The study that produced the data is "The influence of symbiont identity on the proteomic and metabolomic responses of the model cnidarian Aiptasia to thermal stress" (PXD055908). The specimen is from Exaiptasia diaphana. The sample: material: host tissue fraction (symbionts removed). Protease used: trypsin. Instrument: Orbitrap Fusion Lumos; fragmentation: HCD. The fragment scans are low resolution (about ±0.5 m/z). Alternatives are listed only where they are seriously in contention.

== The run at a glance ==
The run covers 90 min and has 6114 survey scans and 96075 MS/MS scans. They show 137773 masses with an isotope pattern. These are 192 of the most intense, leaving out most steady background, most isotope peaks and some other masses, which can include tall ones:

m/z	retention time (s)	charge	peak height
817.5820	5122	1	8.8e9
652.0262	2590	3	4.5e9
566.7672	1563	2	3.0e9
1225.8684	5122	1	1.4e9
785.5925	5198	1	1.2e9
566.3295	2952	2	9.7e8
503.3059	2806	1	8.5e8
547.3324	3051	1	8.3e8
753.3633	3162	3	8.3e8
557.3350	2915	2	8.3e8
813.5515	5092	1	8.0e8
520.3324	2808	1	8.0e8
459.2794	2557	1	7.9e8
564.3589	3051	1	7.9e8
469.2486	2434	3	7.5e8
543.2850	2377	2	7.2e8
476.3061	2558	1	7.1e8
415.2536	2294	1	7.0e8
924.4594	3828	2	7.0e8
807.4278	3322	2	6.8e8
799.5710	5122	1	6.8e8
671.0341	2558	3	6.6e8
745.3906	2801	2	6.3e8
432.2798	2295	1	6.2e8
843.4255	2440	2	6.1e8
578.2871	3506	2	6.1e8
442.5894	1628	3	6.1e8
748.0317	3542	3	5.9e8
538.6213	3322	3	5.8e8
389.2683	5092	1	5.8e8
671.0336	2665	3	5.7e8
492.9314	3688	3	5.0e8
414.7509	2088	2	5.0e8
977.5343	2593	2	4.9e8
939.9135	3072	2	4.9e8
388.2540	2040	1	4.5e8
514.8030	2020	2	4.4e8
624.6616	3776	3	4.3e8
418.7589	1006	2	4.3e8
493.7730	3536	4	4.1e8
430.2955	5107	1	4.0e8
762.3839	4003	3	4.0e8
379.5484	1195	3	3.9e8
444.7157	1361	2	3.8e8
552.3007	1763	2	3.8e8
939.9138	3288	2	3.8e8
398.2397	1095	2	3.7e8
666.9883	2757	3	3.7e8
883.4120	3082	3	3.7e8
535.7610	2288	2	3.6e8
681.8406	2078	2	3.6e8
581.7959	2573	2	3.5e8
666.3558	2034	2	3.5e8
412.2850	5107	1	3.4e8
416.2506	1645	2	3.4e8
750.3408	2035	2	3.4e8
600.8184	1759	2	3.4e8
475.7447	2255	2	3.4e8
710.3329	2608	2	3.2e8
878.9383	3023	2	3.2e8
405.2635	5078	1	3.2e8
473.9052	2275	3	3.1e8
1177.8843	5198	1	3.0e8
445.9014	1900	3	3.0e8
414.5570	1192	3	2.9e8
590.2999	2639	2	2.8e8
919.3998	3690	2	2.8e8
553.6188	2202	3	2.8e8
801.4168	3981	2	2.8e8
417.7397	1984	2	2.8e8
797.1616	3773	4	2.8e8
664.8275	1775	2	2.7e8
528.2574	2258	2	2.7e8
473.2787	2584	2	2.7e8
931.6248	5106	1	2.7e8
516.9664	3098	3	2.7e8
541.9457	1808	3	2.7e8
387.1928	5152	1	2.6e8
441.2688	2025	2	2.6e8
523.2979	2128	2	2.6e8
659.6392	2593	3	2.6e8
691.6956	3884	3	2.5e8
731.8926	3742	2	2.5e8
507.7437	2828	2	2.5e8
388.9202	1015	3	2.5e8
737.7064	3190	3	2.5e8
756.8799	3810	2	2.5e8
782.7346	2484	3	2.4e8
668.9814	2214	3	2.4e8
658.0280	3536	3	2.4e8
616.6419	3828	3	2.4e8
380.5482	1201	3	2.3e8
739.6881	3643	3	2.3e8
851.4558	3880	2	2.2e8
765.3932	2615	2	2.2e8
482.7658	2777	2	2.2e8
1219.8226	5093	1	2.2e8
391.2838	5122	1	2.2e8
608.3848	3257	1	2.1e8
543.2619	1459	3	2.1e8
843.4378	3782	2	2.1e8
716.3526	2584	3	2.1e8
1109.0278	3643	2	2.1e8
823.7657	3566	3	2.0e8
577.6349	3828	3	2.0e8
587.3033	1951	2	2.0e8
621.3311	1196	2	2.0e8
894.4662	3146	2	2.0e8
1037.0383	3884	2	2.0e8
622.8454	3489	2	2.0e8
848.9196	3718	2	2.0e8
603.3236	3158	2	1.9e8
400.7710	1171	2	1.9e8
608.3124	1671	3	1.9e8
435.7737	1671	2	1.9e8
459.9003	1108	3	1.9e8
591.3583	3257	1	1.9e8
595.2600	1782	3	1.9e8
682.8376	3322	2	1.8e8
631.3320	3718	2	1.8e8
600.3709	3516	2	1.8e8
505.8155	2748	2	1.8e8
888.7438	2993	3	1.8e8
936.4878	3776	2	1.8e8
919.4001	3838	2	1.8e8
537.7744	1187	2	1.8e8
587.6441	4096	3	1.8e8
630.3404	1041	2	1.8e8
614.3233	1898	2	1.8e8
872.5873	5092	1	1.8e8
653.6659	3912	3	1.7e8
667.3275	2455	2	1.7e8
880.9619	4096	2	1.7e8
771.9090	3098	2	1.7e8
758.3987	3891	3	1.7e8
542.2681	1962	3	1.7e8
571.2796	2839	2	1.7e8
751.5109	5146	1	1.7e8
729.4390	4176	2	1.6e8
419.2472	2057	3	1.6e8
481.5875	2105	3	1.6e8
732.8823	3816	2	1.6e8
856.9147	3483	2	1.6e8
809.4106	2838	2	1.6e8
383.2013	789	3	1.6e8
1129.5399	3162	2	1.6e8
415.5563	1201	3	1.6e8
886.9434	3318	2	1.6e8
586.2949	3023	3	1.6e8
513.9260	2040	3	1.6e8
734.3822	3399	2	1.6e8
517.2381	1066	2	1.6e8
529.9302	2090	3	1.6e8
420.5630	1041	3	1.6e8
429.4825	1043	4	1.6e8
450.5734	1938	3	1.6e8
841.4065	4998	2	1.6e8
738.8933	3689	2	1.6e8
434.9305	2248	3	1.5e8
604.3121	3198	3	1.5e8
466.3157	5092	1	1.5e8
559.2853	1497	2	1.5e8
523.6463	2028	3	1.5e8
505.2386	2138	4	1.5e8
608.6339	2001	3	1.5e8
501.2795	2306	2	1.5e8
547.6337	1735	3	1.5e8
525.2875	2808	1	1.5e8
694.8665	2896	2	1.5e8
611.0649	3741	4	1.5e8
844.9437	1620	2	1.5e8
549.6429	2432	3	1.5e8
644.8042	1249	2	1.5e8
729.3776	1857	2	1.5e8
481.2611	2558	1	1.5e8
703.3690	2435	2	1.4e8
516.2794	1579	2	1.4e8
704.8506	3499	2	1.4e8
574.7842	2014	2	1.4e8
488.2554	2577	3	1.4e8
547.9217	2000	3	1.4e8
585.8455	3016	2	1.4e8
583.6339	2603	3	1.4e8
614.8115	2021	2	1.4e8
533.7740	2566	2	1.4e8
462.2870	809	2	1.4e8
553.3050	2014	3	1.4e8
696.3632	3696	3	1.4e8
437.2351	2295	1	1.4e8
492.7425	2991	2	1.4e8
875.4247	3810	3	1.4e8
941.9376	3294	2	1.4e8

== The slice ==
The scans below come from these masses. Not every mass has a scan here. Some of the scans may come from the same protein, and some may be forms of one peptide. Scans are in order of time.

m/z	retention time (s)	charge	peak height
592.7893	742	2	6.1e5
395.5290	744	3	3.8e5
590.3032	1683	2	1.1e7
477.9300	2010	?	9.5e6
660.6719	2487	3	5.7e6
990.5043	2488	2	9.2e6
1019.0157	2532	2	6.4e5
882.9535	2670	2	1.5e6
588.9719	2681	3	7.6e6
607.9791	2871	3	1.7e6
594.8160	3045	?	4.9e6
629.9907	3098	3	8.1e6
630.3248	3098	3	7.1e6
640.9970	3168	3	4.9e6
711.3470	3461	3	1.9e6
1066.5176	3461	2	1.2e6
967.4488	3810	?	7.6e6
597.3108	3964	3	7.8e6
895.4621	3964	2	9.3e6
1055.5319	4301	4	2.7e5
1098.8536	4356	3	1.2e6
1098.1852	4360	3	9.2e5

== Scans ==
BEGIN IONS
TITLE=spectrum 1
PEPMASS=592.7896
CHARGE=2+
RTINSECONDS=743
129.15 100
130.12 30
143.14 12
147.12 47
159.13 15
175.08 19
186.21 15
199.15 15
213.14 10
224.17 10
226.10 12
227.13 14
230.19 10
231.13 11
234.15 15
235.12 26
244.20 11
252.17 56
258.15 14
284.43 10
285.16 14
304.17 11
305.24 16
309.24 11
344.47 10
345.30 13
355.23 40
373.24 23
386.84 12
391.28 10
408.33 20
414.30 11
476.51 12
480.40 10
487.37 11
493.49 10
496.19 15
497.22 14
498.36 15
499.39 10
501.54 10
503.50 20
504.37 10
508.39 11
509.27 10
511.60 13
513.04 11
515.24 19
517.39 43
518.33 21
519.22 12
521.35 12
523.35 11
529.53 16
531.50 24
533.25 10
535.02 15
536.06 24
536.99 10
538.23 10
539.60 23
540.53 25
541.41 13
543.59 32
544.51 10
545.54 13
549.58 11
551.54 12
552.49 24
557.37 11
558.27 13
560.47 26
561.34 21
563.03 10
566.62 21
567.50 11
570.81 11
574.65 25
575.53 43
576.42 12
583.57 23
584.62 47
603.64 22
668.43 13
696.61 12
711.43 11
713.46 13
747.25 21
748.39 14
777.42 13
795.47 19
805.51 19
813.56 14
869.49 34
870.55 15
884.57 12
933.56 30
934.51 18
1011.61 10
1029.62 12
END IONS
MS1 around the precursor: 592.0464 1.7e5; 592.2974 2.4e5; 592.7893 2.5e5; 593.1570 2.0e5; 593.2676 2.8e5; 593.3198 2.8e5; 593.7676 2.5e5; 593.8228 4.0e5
Best match: NHGVIM[Oxidation]PDASK 99%
Protein: methylmalonate-semialdehyde dehydrogenase (CoA acylating) (A0A913X591)
Peak identities: y1-H2O = 129.15; y1 = 147.12; a2 = 224.17; y2 or b2-H2O = 234.15; b2-NH3 = 235.12; b2 = 252.17; y3 = 305.24; b3 = 309.24; b4-NH3 = 391.28; b4 = 408.33; y5 = 517.39; b5 = 521.35; b6 = 668.43; y7 = 777.42; y9 = 933.56

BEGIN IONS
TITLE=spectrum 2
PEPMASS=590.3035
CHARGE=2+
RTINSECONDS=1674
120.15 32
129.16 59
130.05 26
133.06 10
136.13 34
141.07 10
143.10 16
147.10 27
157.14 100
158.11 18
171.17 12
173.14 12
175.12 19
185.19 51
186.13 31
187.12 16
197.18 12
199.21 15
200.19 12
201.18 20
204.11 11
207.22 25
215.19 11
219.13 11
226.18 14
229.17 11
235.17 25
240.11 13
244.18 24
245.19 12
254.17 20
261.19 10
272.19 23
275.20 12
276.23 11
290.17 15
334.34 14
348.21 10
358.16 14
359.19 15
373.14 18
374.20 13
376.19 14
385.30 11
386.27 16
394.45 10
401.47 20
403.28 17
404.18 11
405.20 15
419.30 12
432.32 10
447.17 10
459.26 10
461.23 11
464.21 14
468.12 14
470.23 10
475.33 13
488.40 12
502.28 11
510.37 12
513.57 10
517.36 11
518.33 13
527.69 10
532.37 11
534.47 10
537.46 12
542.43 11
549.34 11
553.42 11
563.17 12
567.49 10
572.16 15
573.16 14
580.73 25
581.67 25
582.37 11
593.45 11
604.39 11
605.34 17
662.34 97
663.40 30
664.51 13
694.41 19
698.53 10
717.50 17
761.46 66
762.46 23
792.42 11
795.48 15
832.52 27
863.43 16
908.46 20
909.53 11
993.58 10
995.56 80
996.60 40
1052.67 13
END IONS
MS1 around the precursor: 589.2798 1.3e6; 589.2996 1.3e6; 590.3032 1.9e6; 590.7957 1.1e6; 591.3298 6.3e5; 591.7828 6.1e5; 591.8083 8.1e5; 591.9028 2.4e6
Best match: AISFVGSDQAGK 99%
Protein: methylmalonate-semialdehyde dehydrogenase (CoA acylating) (A0A913X591)
Peak identities: immonium F = 120.15; y1-H2O = 129.16; y1 = 147.10; a2 = 157.14; b2 = 185.19; y2 = 204.11; a3 = 244.18; b3-H2O = 254.17; b3 = 272.19; y3 = 275.20; y4-NH3 = 386.27; y4 = 403.28; b4 = 419.30; y5 or b5 = 518.33; y6 = 605.34; y7 = 662.34; y7 iso1 = 663.40; y8 = 761.46; y8 iso1 = 762.46; y9 = 908.46; y9 iso1 = 909.53; y10 = 995.56; y10 iso1 = 996.60

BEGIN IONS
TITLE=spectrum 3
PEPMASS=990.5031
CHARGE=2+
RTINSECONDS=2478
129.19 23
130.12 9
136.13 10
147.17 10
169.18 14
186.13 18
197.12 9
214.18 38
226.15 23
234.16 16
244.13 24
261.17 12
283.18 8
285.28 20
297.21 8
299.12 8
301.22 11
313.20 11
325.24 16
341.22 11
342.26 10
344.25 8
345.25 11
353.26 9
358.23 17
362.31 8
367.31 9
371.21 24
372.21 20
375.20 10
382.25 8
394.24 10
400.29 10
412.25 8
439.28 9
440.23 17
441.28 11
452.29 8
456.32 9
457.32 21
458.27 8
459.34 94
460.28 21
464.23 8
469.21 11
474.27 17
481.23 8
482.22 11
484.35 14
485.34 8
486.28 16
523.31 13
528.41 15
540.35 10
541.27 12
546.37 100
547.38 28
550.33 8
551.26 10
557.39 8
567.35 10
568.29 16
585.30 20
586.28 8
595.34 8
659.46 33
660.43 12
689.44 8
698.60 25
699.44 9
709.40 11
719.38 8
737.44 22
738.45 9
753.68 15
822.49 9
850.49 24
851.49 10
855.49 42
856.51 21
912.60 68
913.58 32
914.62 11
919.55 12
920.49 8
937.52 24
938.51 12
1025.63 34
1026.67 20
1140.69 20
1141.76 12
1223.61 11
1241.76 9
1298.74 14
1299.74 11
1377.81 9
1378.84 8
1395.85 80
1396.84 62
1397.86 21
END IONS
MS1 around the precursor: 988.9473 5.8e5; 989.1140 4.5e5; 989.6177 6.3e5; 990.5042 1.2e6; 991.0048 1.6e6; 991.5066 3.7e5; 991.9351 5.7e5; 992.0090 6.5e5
Best match: VNAGDQPGTDLGPVISPQSK 99%
Protein: methylmalonate-semialdehyde dehydrogenase (CoA acylating) (A0A913X591)
Peak identities: y1-H2O = 129.19; y1 = 147.17; a2 = 186.13; b2-NH3 = 197.12; b2 = 214.18; y2 = 234.16; b3 = 285.28; b4-NH3 = 325.24; b4 = 342.26; y3-H2O = 344.25; y3-NH3 = 345.25; y3 = 362.31; b5-H2O = 439.28; b5-NH3 = 440.23; b5 = 457.32; b5 iso1 = 458.27; y4 = 459.34; y4 iso1 = 460.28; y5 = 546.37; y5 iso1 = 547.38; a6 = 557.39; b6-H2O = 567.35; b6-NH3 = 568.29; b6 = 585.30; b6 iso1 = 586.28; y6 = 659.46; y6 iso1 = 660.43; y14-H2O^2 = 689.44; y14^2 = 698.60; b9-H2O = 822.49; y8 = 855.49; y8 iso1 = 856.51; y9 = 912.60; y9 iso1 = 913.58; b10-H2O = 937.52; y10 = 1025.63; y10 iso1 = 1026.67; y11 = 1140.69; y11 iso1 = 1141.76; y12 = 1241.76; y13 = 1298.74; y13 iso1 = 1299.74; y14-H2O = 1377.81; y14 = 1395.85; y14 iso1 = 1396.84

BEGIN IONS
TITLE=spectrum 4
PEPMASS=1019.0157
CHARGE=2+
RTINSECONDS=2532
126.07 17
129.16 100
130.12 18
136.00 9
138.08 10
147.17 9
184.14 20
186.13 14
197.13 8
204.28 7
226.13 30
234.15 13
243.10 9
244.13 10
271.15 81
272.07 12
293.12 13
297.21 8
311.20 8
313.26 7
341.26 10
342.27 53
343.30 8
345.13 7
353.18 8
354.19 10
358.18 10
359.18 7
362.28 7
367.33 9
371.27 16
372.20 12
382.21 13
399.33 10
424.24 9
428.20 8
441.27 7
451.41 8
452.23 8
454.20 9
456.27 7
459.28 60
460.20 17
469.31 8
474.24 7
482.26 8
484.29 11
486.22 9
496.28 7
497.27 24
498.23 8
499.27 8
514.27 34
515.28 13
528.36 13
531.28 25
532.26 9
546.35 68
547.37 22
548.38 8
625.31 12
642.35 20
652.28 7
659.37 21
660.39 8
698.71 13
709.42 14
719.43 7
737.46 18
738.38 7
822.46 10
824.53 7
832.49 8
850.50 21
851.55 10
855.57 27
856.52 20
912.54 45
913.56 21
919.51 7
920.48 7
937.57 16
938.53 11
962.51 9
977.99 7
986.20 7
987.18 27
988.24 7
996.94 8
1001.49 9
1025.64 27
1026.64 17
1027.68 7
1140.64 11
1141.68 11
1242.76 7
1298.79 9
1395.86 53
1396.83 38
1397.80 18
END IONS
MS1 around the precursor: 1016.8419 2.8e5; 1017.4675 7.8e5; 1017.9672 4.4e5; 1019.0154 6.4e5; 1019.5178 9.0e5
Compared with scan 3, this peptide measures about 57.03 Da heavier. Shared peaks include scan 3's y6, y8, y9, y10, y11, y13, y14 and y14^2. Shifted by that mass: scan 3's b2 to 271.15, b3 to 342.27, b4 to 399.33, b5 to 514.27, b6 to 642.35.
Best match: [Carbamidomethyl]-VNAGDQPGTDLGPVISPQSK 70% / other 30%
Protein: methylmalonate-semialdehyde dehydrogenase (CoA acylating) (A0A913X591), if the peptide is right
Peak identities: a1 = 129.16; y1 = 147.17; y2 = 234.15; a2 = 243.10; b2 = 271.15; b3 = 342.27; y3-NH3 = 345.13; y3 = 362.28; a4 = 371.27; b4-NH3 = 382.21; b4 = 399.33; y4-H2O = 441.27; y4 = 459.28; y4 iso1 = 460.20; a5 = 486.22; b5-H2O = 496.28; b5-NH3 = 497.27; b5-NH3 iso1 = 498.23; b5 = 514.27; b5 iso1 = 515.28; y5-H2O = 528.36; y5 = 546.35; y5 iso1 = 547.37; b6-NH3 = 625.31; b6 = 642.35; y6 = 659.37; y6 iso1 = 660.39; y14^2 = 698.71; y8 = 855.57; y9 = 912.54; y9 iso1 = 913.56; y10 = 1025.64; y10 iso1 = 1026.64; y11 = 1140.64; y13 = 1298.79; y14 = 1395.86; y14 iso1 = 1396.83

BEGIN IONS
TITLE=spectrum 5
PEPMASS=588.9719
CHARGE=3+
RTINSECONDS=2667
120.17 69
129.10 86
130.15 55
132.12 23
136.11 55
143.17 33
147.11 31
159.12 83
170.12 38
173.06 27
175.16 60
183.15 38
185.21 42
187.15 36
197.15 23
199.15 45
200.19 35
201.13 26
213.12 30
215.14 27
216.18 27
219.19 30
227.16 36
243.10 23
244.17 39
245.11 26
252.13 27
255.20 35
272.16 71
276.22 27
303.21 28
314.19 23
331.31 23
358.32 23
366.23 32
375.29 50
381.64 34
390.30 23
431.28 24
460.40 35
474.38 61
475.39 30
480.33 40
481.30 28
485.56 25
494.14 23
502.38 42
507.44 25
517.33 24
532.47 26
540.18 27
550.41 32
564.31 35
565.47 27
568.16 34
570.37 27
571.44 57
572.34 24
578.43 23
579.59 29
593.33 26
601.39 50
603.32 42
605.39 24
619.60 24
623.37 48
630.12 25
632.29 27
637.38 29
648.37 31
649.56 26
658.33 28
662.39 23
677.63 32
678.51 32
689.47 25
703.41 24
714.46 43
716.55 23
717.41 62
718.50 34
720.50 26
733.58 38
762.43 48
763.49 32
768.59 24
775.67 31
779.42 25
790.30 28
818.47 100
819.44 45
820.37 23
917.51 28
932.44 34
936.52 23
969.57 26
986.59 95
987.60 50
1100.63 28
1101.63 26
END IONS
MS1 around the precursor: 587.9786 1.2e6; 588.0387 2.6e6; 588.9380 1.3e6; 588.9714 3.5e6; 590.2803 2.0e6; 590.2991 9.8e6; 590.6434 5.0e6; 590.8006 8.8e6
Best match: WIDLHNPATNEVVTR 99%
Protein: methylmalonate-semialdehyde dehydrogenase (CoA acylating) (A0A913X591)
Peak identities: immonium W = 159.12; y1 = 175.16; a2 = 272.16; y2 = 276.22; y3 = 375.29; b6^2 = 390.30; y4 = 474.38; y9^2 = 494.14; y5 = 603.32; y11^2 = 619.60; a5 or b11-H2O^2 = 637.38; y6 = 717.41; y6 iso1 = 718.50; y13^2 = 733.58; b6 = 779.42; y14^2 = 790.30; y7 = 818.47; y7 iso1 = 819.44; y9-NH3 = 969.57; y9 = 986.59; y9 iso1 = 987.60; y10 = 1100.63

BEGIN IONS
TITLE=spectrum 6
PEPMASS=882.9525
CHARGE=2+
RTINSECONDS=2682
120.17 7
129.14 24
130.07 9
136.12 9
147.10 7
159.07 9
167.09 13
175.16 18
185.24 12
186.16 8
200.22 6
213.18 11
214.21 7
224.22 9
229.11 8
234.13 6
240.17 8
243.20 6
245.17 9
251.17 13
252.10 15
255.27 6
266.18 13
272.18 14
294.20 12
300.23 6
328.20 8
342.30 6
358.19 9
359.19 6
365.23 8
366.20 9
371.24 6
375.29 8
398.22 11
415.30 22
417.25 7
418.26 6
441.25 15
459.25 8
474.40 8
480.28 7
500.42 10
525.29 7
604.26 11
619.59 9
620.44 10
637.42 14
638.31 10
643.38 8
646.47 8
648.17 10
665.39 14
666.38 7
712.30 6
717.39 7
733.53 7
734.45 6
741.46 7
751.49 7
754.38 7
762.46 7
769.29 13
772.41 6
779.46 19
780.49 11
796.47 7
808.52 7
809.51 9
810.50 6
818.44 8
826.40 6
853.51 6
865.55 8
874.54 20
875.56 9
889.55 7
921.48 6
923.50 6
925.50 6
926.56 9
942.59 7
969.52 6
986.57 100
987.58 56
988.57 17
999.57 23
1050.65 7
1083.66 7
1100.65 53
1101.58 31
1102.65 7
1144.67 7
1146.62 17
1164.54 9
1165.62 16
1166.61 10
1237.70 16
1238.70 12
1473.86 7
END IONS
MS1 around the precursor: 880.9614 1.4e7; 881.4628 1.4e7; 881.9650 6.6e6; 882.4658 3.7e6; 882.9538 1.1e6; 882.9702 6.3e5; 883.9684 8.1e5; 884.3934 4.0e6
The same neutral mass as scan 5, in a different charge state and at about the same time. The peaks in common include scan 5's y3, y4, y6, y7, y9, y10, y11^2 and y13^2.
Best match: WIDLHNPATNEVVTR 99%
Protein: methylmalonate-semialdehyde dehydrogenase (CoA acylating) (A0A913X591)
Peak identities: y1 = 175.16; a2 = 272.18; b2 = 300.23; y3-NH3 = 358.19; y3 = 375.29; b3 = 415.30; y4 = 474.40; a4 = 500.42; y11^2 = 619.59; a5 = 637.42; b11^2 = 646.47; b5 = 665.39; b5 iso1 = 666.38; y6 = 717.39; y13^2 = 733.53; a6 = 751.49; b6-NH3 = 762.46; b6 = 779.46; b6 iso1 = 780.49; y7 = 818.44; y8 = 889.55; y9-NH3 = 969.52; y9 = 986.57; y9 iso1 = 987.58; y10-NH3 = 1083.66; y10 = 1100.65; y10 iso1 = 1101.58; b10-H2O = 1144.67; y11 = 1237.70; y11 iso1 = 1238.70

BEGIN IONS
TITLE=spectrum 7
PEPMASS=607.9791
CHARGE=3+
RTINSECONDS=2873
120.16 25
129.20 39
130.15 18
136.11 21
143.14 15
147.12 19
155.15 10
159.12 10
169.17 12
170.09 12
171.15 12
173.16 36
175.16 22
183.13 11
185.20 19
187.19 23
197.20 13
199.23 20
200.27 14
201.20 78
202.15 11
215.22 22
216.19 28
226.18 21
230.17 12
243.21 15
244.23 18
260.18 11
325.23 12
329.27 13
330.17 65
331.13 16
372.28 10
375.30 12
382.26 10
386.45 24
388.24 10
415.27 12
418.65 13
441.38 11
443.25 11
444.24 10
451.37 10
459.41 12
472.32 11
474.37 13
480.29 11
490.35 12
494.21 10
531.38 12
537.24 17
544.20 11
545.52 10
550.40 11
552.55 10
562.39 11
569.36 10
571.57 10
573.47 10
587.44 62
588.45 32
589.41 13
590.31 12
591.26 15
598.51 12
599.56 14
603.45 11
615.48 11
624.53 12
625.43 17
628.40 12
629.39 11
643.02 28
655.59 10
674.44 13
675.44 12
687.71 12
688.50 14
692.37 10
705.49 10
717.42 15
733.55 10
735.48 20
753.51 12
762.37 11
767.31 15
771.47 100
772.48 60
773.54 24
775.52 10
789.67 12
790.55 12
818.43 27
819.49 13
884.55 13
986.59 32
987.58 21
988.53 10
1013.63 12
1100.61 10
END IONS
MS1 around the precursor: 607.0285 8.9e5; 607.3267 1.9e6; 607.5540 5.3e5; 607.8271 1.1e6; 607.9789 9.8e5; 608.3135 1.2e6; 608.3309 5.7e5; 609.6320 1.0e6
Compared with scan 5, the neutral mass is about 57.02 Da heavier. The peaks in common include that scan's y1, y3, y4, y5, y6, y9, y10 and y13^2.
Best match: [Carbamidomethyl]-WIDLHNPATNEVVTR 70% / other 30%
Protein: methylmalonate-semialdehyde dehydrogenase (CoA acylating) (A0A913X591), if the peptide is right
Peak identities: immonium W = 159.12; y1 = 175.16; a1 = 216.19; b1 = 244.23; a2 = 329.27; y3 = 375.30; b3 = 472.32; y4 = 474.37; y5 = 603.45; y6 = 717.42; y13^2 = 733.55; y7 or b6-H2O = 818.43; y9 = 986.59; y9 iso1 = 987.58; y10 = 1100.61

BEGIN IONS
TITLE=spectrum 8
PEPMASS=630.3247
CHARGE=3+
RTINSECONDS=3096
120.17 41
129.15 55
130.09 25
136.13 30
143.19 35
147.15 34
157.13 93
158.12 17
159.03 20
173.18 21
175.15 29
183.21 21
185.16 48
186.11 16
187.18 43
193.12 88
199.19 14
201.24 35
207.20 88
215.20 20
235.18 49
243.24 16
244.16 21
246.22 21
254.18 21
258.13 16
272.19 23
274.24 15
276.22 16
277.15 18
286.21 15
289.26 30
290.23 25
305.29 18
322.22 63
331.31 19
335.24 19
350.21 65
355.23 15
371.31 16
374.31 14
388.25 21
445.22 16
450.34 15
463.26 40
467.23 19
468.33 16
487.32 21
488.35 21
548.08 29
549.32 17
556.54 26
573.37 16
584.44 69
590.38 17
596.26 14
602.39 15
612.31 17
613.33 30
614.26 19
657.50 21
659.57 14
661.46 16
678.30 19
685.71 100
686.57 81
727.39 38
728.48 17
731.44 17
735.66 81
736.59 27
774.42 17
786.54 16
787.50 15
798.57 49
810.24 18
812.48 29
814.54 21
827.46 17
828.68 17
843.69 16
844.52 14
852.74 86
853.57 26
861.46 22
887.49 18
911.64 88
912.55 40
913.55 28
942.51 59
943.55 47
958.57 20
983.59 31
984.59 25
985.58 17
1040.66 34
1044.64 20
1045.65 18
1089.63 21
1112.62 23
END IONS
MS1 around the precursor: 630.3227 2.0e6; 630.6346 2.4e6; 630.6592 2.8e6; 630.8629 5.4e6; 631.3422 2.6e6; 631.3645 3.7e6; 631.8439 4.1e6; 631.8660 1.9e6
Best match: AISFVGSDQAGKFIYER via the M+1 peak 99%
Protein: methylmalonate-semialdehyde dehydrogenase (CoA acylating) (A0A913X591)
Peak identities: immonium F = 120.17; immonium Y = 136.13; a2 or y1-H2O = 157.13; y1 = 175.15; b2 = 185.16; a3 = 244.16; b3-H2O = 254.18; b3 = 272.19; y2-H2O = 286.21; y3 = 467.23; y9^2 = 556.54; y11^2 = 657.50; y12^2 = 685.71; y5 = 727.39; y5 iso1 = 728.48; y13^2 = 735.66; y15^2 = 852.74; y8 = 983.59

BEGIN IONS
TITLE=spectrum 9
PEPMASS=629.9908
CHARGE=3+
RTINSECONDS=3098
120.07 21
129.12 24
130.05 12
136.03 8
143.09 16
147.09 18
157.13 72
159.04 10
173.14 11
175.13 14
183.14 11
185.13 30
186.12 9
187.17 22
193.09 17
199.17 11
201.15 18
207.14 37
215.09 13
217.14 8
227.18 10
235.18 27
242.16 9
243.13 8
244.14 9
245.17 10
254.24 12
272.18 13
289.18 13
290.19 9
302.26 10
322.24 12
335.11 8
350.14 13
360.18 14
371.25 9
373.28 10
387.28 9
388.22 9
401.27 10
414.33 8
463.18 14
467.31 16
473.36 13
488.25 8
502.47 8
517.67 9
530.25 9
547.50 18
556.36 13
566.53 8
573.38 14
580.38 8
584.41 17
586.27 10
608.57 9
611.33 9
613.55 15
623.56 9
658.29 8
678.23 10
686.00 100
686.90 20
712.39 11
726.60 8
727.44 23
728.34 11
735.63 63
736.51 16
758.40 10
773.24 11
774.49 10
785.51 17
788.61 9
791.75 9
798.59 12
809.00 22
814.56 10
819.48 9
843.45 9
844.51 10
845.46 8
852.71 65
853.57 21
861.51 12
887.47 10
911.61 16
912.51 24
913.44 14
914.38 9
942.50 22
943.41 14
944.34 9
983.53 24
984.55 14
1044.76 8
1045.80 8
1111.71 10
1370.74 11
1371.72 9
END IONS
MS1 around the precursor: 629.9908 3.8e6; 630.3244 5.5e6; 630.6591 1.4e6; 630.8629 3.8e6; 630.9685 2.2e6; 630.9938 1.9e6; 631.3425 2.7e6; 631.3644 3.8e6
Against scan 2, this peptide measures about 708.36 Da heavier. Shared peaks include that scan's b2 and b3. Moved by the same mass: scan 2's y2 to 912.51 (y7 here), y3 to 983.53 (y8 here), y7 to 1370.74 (y12 here).
Best match: AISFVGSDQAGKFIYER 99%
Protein: methylmalonate-semialdehyde dehydrogenase (CoA acylating) (A0A913X591)
Peak identities: immonium F = 120.07; immonium Y = 136.03; a2 or y1-H2O = 157.13; y1 = 175.13; b2 = 185.13; a3 = 244.14; b3 = 272.18; b4-H2O = 401.27; y3 = 467.31; y9^2 = 556.36; y4 = 580.38; y12^2 = 686.00; y5 = 727.44; y5 iso1 = 728.34; y13^2 = 735.63; y14^2 = 809.00; y15^2 = 852.71; b9-H2O = 887.47; y7 = 912.51; y7 iso1 = 913.44; y8 = 983.53; y8 iso1 = 984.55; y12 = 1370.74; y12 iso1 = 1371.72

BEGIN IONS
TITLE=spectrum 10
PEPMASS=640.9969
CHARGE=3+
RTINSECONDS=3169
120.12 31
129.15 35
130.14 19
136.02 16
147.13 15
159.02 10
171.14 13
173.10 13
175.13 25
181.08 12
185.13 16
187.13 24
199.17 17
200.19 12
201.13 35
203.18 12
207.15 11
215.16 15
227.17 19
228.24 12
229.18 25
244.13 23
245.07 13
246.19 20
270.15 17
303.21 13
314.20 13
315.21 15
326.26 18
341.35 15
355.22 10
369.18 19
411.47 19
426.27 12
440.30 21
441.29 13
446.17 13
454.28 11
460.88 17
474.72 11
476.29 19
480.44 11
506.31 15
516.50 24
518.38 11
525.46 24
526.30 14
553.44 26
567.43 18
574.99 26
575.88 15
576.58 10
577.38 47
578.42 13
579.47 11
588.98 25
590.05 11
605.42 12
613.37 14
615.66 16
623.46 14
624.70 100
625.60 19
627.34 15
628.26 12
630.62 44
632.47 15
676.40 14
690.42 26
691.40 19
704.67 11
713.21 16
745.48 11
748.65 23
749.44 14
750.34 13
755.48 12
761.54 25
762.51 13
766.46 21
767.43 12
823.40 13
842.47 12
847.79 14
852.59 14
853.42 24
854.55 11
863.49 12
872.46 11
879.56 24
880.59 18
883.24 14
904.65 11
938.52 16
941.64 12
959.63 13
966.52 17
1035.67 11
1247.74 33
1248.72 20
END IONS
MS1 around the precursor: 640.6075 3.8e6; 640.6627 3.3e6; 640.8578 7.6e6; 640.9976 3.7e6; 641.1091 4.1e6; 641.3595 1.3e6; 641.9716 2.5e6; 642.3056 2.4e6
Best match: MAQDAGVPDGVLNVIHGAR via the M+1 peak 99%
Protein: methylmalonate-semialdehyde dehydrogenase (CoA acylating) (A0A913X591)
Peak identities: y1 = 175.13; b2-H2O = 185.13; b2 = 203.18; y2-NH3 = 229.18; y2 = 246.19; y3 = 303.21; b3-NH3 = 314.20; y4 = 440.30; b4 = 446.17; y10^2 = 518.38; y5 = 553.44; y12^2 = 624.70; y7 = 766.46; y7 iso1 = 767.43; y8 = 879.56; y10 = 1035.67; y12 = 1247.74; y12 iso1 = 1248.72

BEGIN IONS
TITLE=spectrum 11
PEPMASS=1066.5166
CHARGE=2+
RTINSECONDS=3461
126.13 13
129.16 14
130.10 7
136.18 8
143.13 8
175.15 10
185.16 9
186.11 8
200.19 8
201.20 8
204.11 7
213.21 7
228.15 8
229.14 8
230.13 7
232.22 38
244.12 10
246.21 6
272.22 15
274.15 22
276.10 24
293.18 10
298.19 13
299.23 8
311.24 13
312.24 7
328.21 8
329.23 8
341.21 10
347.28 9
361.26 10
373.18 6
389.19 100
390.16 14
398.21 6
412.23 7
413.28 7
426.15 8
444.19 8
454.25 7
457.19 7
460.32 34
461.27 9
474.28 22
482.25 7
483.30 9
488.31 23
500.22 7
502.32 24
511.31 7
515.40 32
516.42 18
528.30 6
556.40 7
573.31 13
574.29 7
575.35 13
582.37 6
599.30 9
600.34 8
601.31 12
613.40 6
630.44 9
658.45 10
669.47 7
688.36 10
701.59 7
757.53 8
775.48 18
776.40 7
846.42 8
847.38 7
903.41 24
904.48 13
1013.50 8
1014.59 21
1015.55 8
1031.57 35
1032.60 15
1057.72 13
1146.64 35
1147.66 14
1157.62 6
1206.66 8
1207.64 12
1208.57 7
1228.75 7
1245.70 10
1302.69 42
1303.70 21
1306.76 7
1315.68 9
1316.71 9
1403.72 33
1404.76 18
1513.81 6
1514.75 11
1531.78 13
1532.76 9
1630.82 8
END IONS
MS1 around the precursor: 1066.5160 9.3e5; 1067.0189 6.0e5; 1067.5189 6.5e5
Best match: IC[Carbamidomethyl]DIVQTGVDQGASLDLDGR 99%
Protein: methylmalonate-semialdehyde dehydrogenase (CoA acylating) (A0A913X591)
Peak identities: y1 = 175.15; y2 = 232.22; a2 = 246.21; b2 = 274.15; y3 = 347.28; a3 = 361.26; b3 = 389.19; b3 iso1 = 390.16; y4 = 460.32; y4 iso1 = 461.27; a4 = 474.28; b4 = 502.32; a5 = 573.31; y5 = 575.35; b5 = 601.31; y6 = 688.36; y7 = 775.48; y7 iso1 = 776.40; y8 = 846.42; y9 = 903.41; y9 iso1 = 904.48; y10-H2O = 1013.50; y10-NH3 = 1014.59; y10-NH3 iso1 = 1015.55; y10 = 1031.57; y10 iso1 = 1032.60; p-H2O^2 = 1057.72; y11 = 1146.64; y11 iso1 = 1147.66; y12-NH3 = 1228.75; y12 = 1245.70; y13 = 1302.69; y13 iso1 = 1303.70; y14 = 1403.72; y14 iso1 = 1404.76; y15-H2O = 1513.81; y15-NH3 = 1514.75; y15 = 1531.78; y15 iso1 = 1532.76; y16 = 1630.82

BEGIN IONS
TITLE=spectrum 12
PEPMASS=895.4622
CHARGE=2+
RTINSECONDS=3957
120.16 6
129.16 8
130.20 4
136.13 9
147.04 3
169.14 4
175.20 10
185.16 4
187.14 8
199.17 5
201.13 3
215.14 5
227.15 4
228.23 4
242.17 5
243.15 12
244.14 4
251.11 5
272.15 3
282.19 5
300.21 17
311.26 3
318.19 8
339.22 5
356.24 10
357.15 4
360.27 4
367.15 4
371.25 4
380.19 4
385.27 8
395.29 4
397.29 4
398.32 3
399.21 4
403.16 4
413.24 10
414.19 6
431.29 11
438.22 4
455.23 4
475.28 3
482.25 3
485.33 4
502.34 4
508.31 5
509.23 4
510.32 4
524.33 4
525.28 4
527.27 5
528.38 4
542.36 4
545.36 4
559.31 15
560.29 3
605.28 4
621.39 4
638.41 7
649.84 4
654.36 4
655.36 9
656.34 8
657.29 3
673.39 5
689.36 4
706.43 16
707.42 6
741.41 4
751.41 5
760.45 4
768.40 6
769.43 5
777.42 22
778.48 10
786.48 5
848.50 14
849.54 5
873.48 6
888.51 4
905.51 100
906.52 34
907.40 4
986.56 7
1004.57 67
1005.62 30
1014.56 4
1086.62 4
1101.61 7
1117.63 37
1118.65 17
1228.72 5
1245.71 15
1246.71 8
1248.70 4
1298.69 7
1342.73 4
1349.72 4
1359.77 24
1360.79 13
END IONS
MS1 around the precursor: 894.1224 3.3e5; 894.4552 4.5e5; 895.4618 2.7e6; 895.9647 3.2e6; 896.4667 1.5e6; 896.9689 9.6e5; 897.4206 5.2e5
Best match: ESTINQLVGAAFGAAGQR 99%
Protein: methylmalonate-semialdehyde dehydrogenase (CoA acylating) (A0A913X591)
Peak identities: immonium F = 120.16; y1 = 175.20; b2-H2O = 199.17; b3-H2O = 300.21; b3 = 318.19; y3 = 360.27; b4-H2O or y4-H2O = 413.24; y4 or b4 = 431.29; y5-NH3 = 485.33; y5 = 502.34; b5-H2O = 527.27; y6-NH3 = 542.36; b5 = 545.36; y6 = 559.31; y6 iso1 = 560.29; b6-H2O = 655.36; b6 = 673.39; y7-NH3 = 689.36; y7 = 706.43; y7 iso1 = 707.42; y8-NH3 = 760.45; b7-H2O = 768.40; y8 = 777.42; y8 iso1 = 778.48; b7 = 786.48; y9 = 848.50; y9 iso1 = 849.54; y10-NH3 = 888.51; y10 = 905.51; y10 iso1 = 906.52; y11-H2O = 986.56; y11 = 1004.57; y11 iso1 = 1005.62; y12 = 1117.63; y12 iso1 = 1118.65; y13-NH3 = 1228.72; y13 = 1245.71; y13 iso1 = 1246.71; y14 or b14 = 1359.77

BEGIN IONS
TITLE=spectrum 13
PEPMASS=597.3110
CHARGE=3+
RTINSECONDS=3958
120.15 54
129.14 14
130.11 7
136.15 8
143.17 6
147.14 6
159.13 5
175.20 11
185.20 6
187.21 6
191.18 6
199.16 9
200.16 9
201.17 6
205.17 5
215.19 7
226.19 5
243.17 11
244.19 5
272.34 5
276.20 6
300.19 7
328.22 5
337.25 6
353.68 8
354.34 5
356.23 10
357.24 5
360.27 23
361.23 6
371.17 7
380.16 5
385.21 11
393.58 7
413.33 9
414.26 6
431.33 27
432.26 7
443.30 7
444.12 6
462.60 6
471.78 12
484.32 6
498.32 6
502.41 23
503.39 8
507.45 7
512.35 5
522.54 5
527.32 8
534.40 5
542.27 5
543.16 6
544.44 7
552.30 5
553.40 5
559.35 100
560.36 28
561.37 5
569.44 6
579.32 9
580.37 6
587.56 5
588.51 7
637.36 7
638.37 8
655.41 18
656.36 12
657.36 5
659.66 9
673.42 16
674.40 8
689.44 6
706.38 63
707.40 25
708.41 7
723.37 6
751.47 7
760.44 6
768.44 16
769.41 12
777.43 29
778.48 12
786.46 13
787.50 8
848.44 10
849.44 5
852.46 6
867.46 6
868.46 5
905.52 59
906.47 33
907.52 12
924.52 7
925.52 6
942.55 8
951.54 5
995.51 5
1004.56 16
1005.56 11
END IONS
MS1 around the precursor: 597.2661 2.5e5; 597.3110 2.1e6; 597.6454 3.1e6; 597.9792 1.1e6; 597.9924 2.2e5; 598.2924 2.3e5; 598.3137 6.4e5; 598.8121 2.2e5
The same neutral mass as scan 12, in a different charge state and at about the same time. The peaks in common include scan 12's y3, y5, y6, y7, y8, y9, y10 and y11.
Best match: ESTINQLVGAAFGAAGQR 99%
Protein: methylmalonate-semialdehyde dehydrogenase (CoA acylating) (A0A913X591)
Peak identities: immonium F = 120.15; y1 = 175.20; b2-H2O = 199.16; b3-H2O = 300.19; y3 = 360.27; y3 iso1 = 361.23; y4-H2O or b4-H2O = 413.33; y4 = 431.33; y4 iso1 = 432.26; b9^2 = 471.78; y5-H2O = 484.32; y5 = 502.41; y5 iso1 = 503.39; b5-H2O = 527.32; y6 = 559.35; y6 iso1 = 560.36; b6-H2O = 655.41; b6 = 673.42; b6 iso1 = 674.40; y7-NH3 = 689.44; y7 = 706.38; y7 iso1 = 707.40; y8-NH3 = 760.44; b7-H2O = 768.44; y8 = 777.43; y8 iso1 = 778.48; b7 = 786.46; y9 = 848.44; y9 iso1 = 849.44; y10 = 905.52; y10 iso1 = 906.47; b9-H2O = 924.52; b9 = 942.55; y11 = 1004.56; y11 iso1 = 1005.56

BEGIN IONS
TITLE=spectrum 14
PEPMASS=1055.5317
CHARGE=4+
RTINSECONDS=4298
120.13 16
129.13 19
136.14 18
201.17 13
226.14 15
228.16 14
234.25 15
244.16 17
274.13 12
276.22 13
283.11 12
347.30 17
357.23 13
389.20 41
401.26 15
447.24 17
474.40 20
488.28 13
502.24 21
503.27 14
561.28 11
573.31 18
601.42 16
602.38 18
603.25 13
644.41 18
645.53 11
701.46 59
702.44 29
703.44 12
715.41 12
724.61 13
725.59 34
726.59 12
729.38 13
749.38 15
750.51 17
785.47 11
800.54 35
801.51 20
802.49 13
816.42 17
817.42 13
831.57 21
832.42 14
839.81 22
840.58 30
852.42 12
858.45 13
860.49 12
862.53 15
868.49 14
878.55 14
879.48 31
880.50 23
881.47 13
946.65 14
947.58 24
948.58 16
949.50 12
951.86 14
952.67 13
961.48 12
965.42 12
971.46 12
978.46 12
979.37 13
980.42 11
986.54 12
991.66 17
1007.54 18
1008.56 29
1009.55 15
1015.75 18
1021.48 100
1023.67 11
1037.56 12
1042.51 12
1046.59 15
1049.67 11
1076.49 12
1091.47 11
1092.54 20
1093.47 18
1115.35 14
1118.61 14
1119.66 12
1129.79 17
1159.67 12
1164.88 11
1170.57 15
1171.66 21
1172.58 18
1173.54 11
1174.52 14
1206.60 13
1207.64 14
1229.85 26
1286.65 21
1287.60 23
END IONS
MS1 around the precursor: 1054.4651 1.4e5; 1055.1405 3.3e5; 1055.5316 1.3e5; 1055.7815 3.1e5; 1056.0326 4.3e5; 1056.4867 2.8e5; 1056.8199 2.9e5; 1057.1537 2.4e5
Best match: IC[Carbamidomethyl]DIVQTGVDQGASLDLDGRDIVVPGYENGNFVGPTVLSK via the M+1 peak 98%
Protein: methylmalonate-semialdehyde dehydrogenase (CoA acylating) (A0A913X591)
Peak identities: immonium F = 120.13; y1-H2O = 129.13; immonium Y = 136.14; y2 = 234.25; b2 = 274.13; y3 = 347.30; b3 = 389.20; b4 = 502.24; a5 = 573.31; b5 = 601.42; y6 = 644.41; y7 = 701.46; y7 iso1 = 702.44; b6 = 729.38; y8 = 800.54; y8 iso1 = 801.51; y9 = 947.58; y9 iso1 = 948.58; b9 = 986.54; b21^2 = 1115.35; y11 = 1118.61; y11 iso1 = 1119.66; y22^2 = 1159.67; b22^2 = 1171.66; b12 = 1286.65

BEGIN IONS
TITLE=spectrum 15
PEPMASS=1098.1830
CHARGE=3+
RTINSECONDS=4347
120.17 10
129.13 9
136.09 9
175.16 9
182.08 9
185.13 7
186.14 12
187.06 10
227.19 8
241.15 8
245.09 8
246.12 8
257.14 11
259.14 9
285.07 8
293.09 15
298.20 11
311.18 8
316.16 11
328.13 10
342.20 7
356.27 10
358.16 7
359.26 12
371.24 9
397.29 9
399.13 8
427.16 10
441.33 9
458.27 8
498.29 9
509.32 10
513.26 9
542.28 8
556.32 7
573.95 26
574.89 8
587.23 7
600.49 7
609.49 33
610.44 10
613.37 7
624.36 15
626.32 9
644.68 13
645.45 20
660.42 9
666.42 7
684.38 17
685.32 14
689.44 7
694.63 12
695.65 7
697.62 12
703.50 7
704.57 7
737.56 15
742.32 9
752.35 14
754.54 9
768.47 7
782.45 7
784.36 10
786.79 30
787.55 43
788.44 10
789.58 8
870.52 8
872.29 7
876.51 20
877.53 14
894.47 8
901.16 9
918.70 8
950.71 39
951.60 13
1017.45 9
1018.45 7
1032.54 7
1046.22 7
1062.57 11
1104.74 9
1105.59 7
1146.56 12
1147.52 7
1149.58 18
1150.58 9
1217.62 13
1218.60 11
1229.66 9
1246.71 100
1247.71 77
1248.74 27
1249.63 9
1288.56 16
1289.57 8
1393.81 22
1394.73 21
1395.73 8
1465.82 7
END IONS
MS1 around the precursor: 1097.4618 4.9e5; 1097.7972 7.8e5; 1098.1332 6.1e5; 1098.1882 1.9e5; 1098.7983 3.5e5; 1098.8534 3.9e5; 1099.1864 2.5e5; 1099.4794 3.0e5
Best match: VPEATQDEM[Oxidation]EAAVNAAANAFPSWSETSILAR 98%
Protein: methylmalonate-semialdehyde dehydrogenase (CoA acylating) (A0A913X591)
Peak identities: immonium F = 120.17; y1 = 175.16; y2 = 246.12; a3 = 298.20; y3-NH3 = 342.20; y3 = 359.26; b4 = 397.29; b5 = 498.29; b11^2 = 609.49; b6 = 626.32; y6 = 660.42; y12^2 = 697.62; b15^2 = 786.79; b8 = 870.52; y8 = 876.51; y8 iso1 = 877.53; b19^2 = 950.71; b9 = 1017.45; b9 iso1 = 1018.45; y9 = 1062.57; b10 = 1146.56; b10 iso1 = 1147.52; y10 = 1149.58; y10 iso1 = 1150.58; b11 = 1217.62; b11 iso1 = 1218.60; y11-NH3 = 1229.66; y11 = 1246.71; y11 iso1 = 1247.71; b12 = 1288.56; b12 iso1 = 1289.57; y12 = 1393.81; y12 iso1 = 1394.73

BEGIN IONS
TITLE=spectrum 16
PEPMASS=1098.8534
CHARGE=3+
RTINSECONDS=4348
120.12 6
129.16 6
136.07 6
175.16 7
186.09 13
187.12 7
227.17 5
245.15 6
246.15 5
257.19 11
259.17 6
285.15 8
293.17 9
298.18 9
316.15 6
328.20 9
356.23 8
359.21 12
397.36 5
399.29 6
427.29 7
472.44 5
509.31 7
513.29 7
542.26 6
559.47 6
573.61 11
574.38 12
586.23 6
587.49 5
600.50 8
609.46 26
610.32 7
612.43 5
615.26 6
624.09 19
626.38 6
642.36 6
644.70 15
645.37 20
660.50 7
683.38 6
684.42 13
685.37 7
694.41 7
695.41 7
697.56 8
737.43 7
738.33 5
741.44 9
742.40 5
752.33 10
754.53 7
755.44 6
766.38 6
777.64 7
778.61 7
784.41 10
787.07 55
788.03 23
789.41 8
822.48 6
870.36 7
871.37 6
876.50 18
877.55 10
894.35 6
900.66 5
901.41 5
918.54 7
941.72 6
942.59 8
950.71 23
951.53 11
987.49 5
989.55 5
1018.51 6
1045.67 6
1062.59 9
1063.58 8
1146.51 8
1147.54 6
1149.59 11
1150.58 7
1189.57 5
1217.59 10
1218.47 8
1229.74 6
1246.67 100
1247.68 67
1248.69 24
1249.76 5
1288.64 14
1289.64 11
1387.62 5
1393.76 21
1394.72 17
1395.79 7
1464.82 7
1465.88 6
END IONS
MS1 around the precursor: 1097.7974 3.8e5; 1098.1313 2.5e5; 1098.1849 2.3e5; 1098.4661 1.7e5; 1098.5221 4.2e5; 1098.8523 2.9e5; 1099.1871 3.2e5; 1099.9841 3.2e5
Best match: VPEATQDEM[Oxidation]EAAVNAAANAFPSWSETSILAR via the M+2 peak 98%
Protein: methylmalonate-semialdehyde dehydrogenase (CoA acylating) (A0A913X591)
Peak identities: immonium F = 120.12; y1 = 175.16; a3 = 298.18; y3 = 359.21; b4 = 397.36; y4 = 472.44; y5 = 559.47; b11^2 or b6-NH3 = 609.46; y11^2 = 624.09; b6 = 626.38; y6 = 660.50; y12^2 = 697.56; b7 = 741.44; b7 iso1 = 742.40; b15^2 = 787.07; y7 = 789.41; b16^2 = 822.48; b8 = 870.36; y8 = 876.50; y8 iso1 = 877.55; b19^2 = 950.71; y9 = 1062.59; b10 = 1146.51; b10 iso1 = 1147.54; y10 = 1149.59; y10 iso1 = 1150.58; a11 = 1189.57; b11 = 1217.59; b11 iso1 = 1218.47; y11 = 1246.67; y11 iso1 = 1247.68; b12 = 1288.64; b12 iso1 = 1289.64; b13 = 1387.62; y12 = 1393.76; y12 iso1 = 1394.72; y13 = 1464.82; y13 iso1 = 1465.88

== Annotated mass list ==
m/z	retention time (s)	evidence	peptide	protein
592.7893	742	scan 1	NHGVIM[Oxidation]PDASK	methylmalonate-semialdehyde dehydrogenase (CoA acylating) (A0A913X591)
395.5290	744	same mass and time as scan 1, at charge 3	NHGVIM[Oxidation]PDASK	methylmalonate-semialdehyde dehydrogenase (CoA acylating) (A0A913X591)
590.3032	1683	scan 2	AISFVGSDQAGK	methylmalonate-semialdehyde dehydrogenase (CoA acylating) (A0A913X591)
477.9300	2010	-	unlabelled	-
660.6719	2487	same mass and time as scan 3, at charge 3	VNAGDQPGTDLGPVISPQSK	methylmalonate-semialdehyde dehydrogenase (CoA acylating) (A0A913X591)
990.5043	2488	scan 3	VNAGDQPGTDLGPVISPQSK	methylmalonate-semialdehyde dehydrogenase (CoA acylating) (A0A913X591)
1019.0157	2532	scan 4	[Carbamidomethyl]-VNAGDQPGTDLGPVISPQSK (uncertain)	methylmalonate-semialdehyde dehydrogenase (CoA acylating) (A0A913X591), if the peptide is right
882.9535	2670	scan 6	WIDLHNPATNEVVTR	methylmalonate-semialdehyde dehydrogenase (CoA acylating) (A0A913X591)
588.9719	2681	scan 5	WIDLHNPATNEVVTR	methylmalonate-semialdehyde dehydrogenase (CoA acylating) (A0A913X591)
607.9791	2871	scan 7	[Carbamidomethyl]-WIDLHNPATNEVVTR (uncertain)	methylmalonate-semialdehyde dehydrogenase (CoA acylating) (A0A913X591), if the peptide is right
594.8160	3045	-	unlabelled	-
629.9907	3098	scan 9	AISFVGSDQAGKFIYER	methylmalonate-semialdehyde dehydrogenase (CoA acylating) (A0A913X591)
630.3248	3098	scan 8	AISFVGSDQAGKFIYER via the M+1 peak	methylmalonate-semialdehyde dehydrogenase (CoA acylating) (A0A913X591)
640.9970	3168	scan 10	MAQDAGVPDGVLNVIHGAR via the M+1 peak	methylmalonate-semialdehyde dehydrogenase (CoA acylating) (A0A913X591)
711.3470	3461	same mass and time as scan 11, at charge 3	IC[Carbamidomethyl]DIVQTGVDQGASLDLDGR	methylmalonate-semialdehyde dehydrogenase (CoA acylating) (A0A913X591)
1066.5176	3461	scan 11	IC[Carbamidomethyl]DIVQTGVDQGASLDLDGR	methylmalonate-semialdehyde dehydrogenase (CoA acylating) (A0A913X591)
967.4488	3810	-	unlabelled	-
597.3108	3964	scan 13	ESTINQLVGAAFGAAGQR	methylmalonate-semialdehyde dehydrogenase (CoA acylating) (A0A913X591)
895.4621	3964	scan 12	ESTINQLVGAAFGAAGQR	methylmalonate-semialdehyde dehydrogenase (CoA acylating) (A0A913X591)
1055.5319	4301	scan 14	IC[Carbamidomethyl]DIVQTGVDQGASLDLDGRDIVVPGYENGNFVGPTVLSK via the M+1 peak	methylmalonate-semialdehyde dehydrogenase (CoA acylating) (A0A913X591)
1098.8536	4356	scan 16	VPEATQDEM[Oxidation]EAAVNAAANAFPSWSETSILAR via the M+2 peak	methylmalonate-semialdehyde dehydrogenase (CoA acylating) (A0A913X591)
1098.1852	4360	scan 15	VPEATQDEM[Oxidation]EAAVNAAANAFPSWSETSILAR	methylmalonate-semialdehyde dehydrogenase (CoA acylating) (A0A913X591)

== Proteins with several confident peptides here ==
- Scans 1, 2, 3, 5, 6, 8, 9, 10, 11, 12, 13, 14, 15 and 16: 10 peptides of methylmalonate-semialdehyde dehydrogenase (CoA acylating) (A0A913X591). These scans cover residues 44-89, 212-230, 244-260, 276-304, 333-352 and 355-394 of its 523 residues. Scans 4 and 7 may belong here too.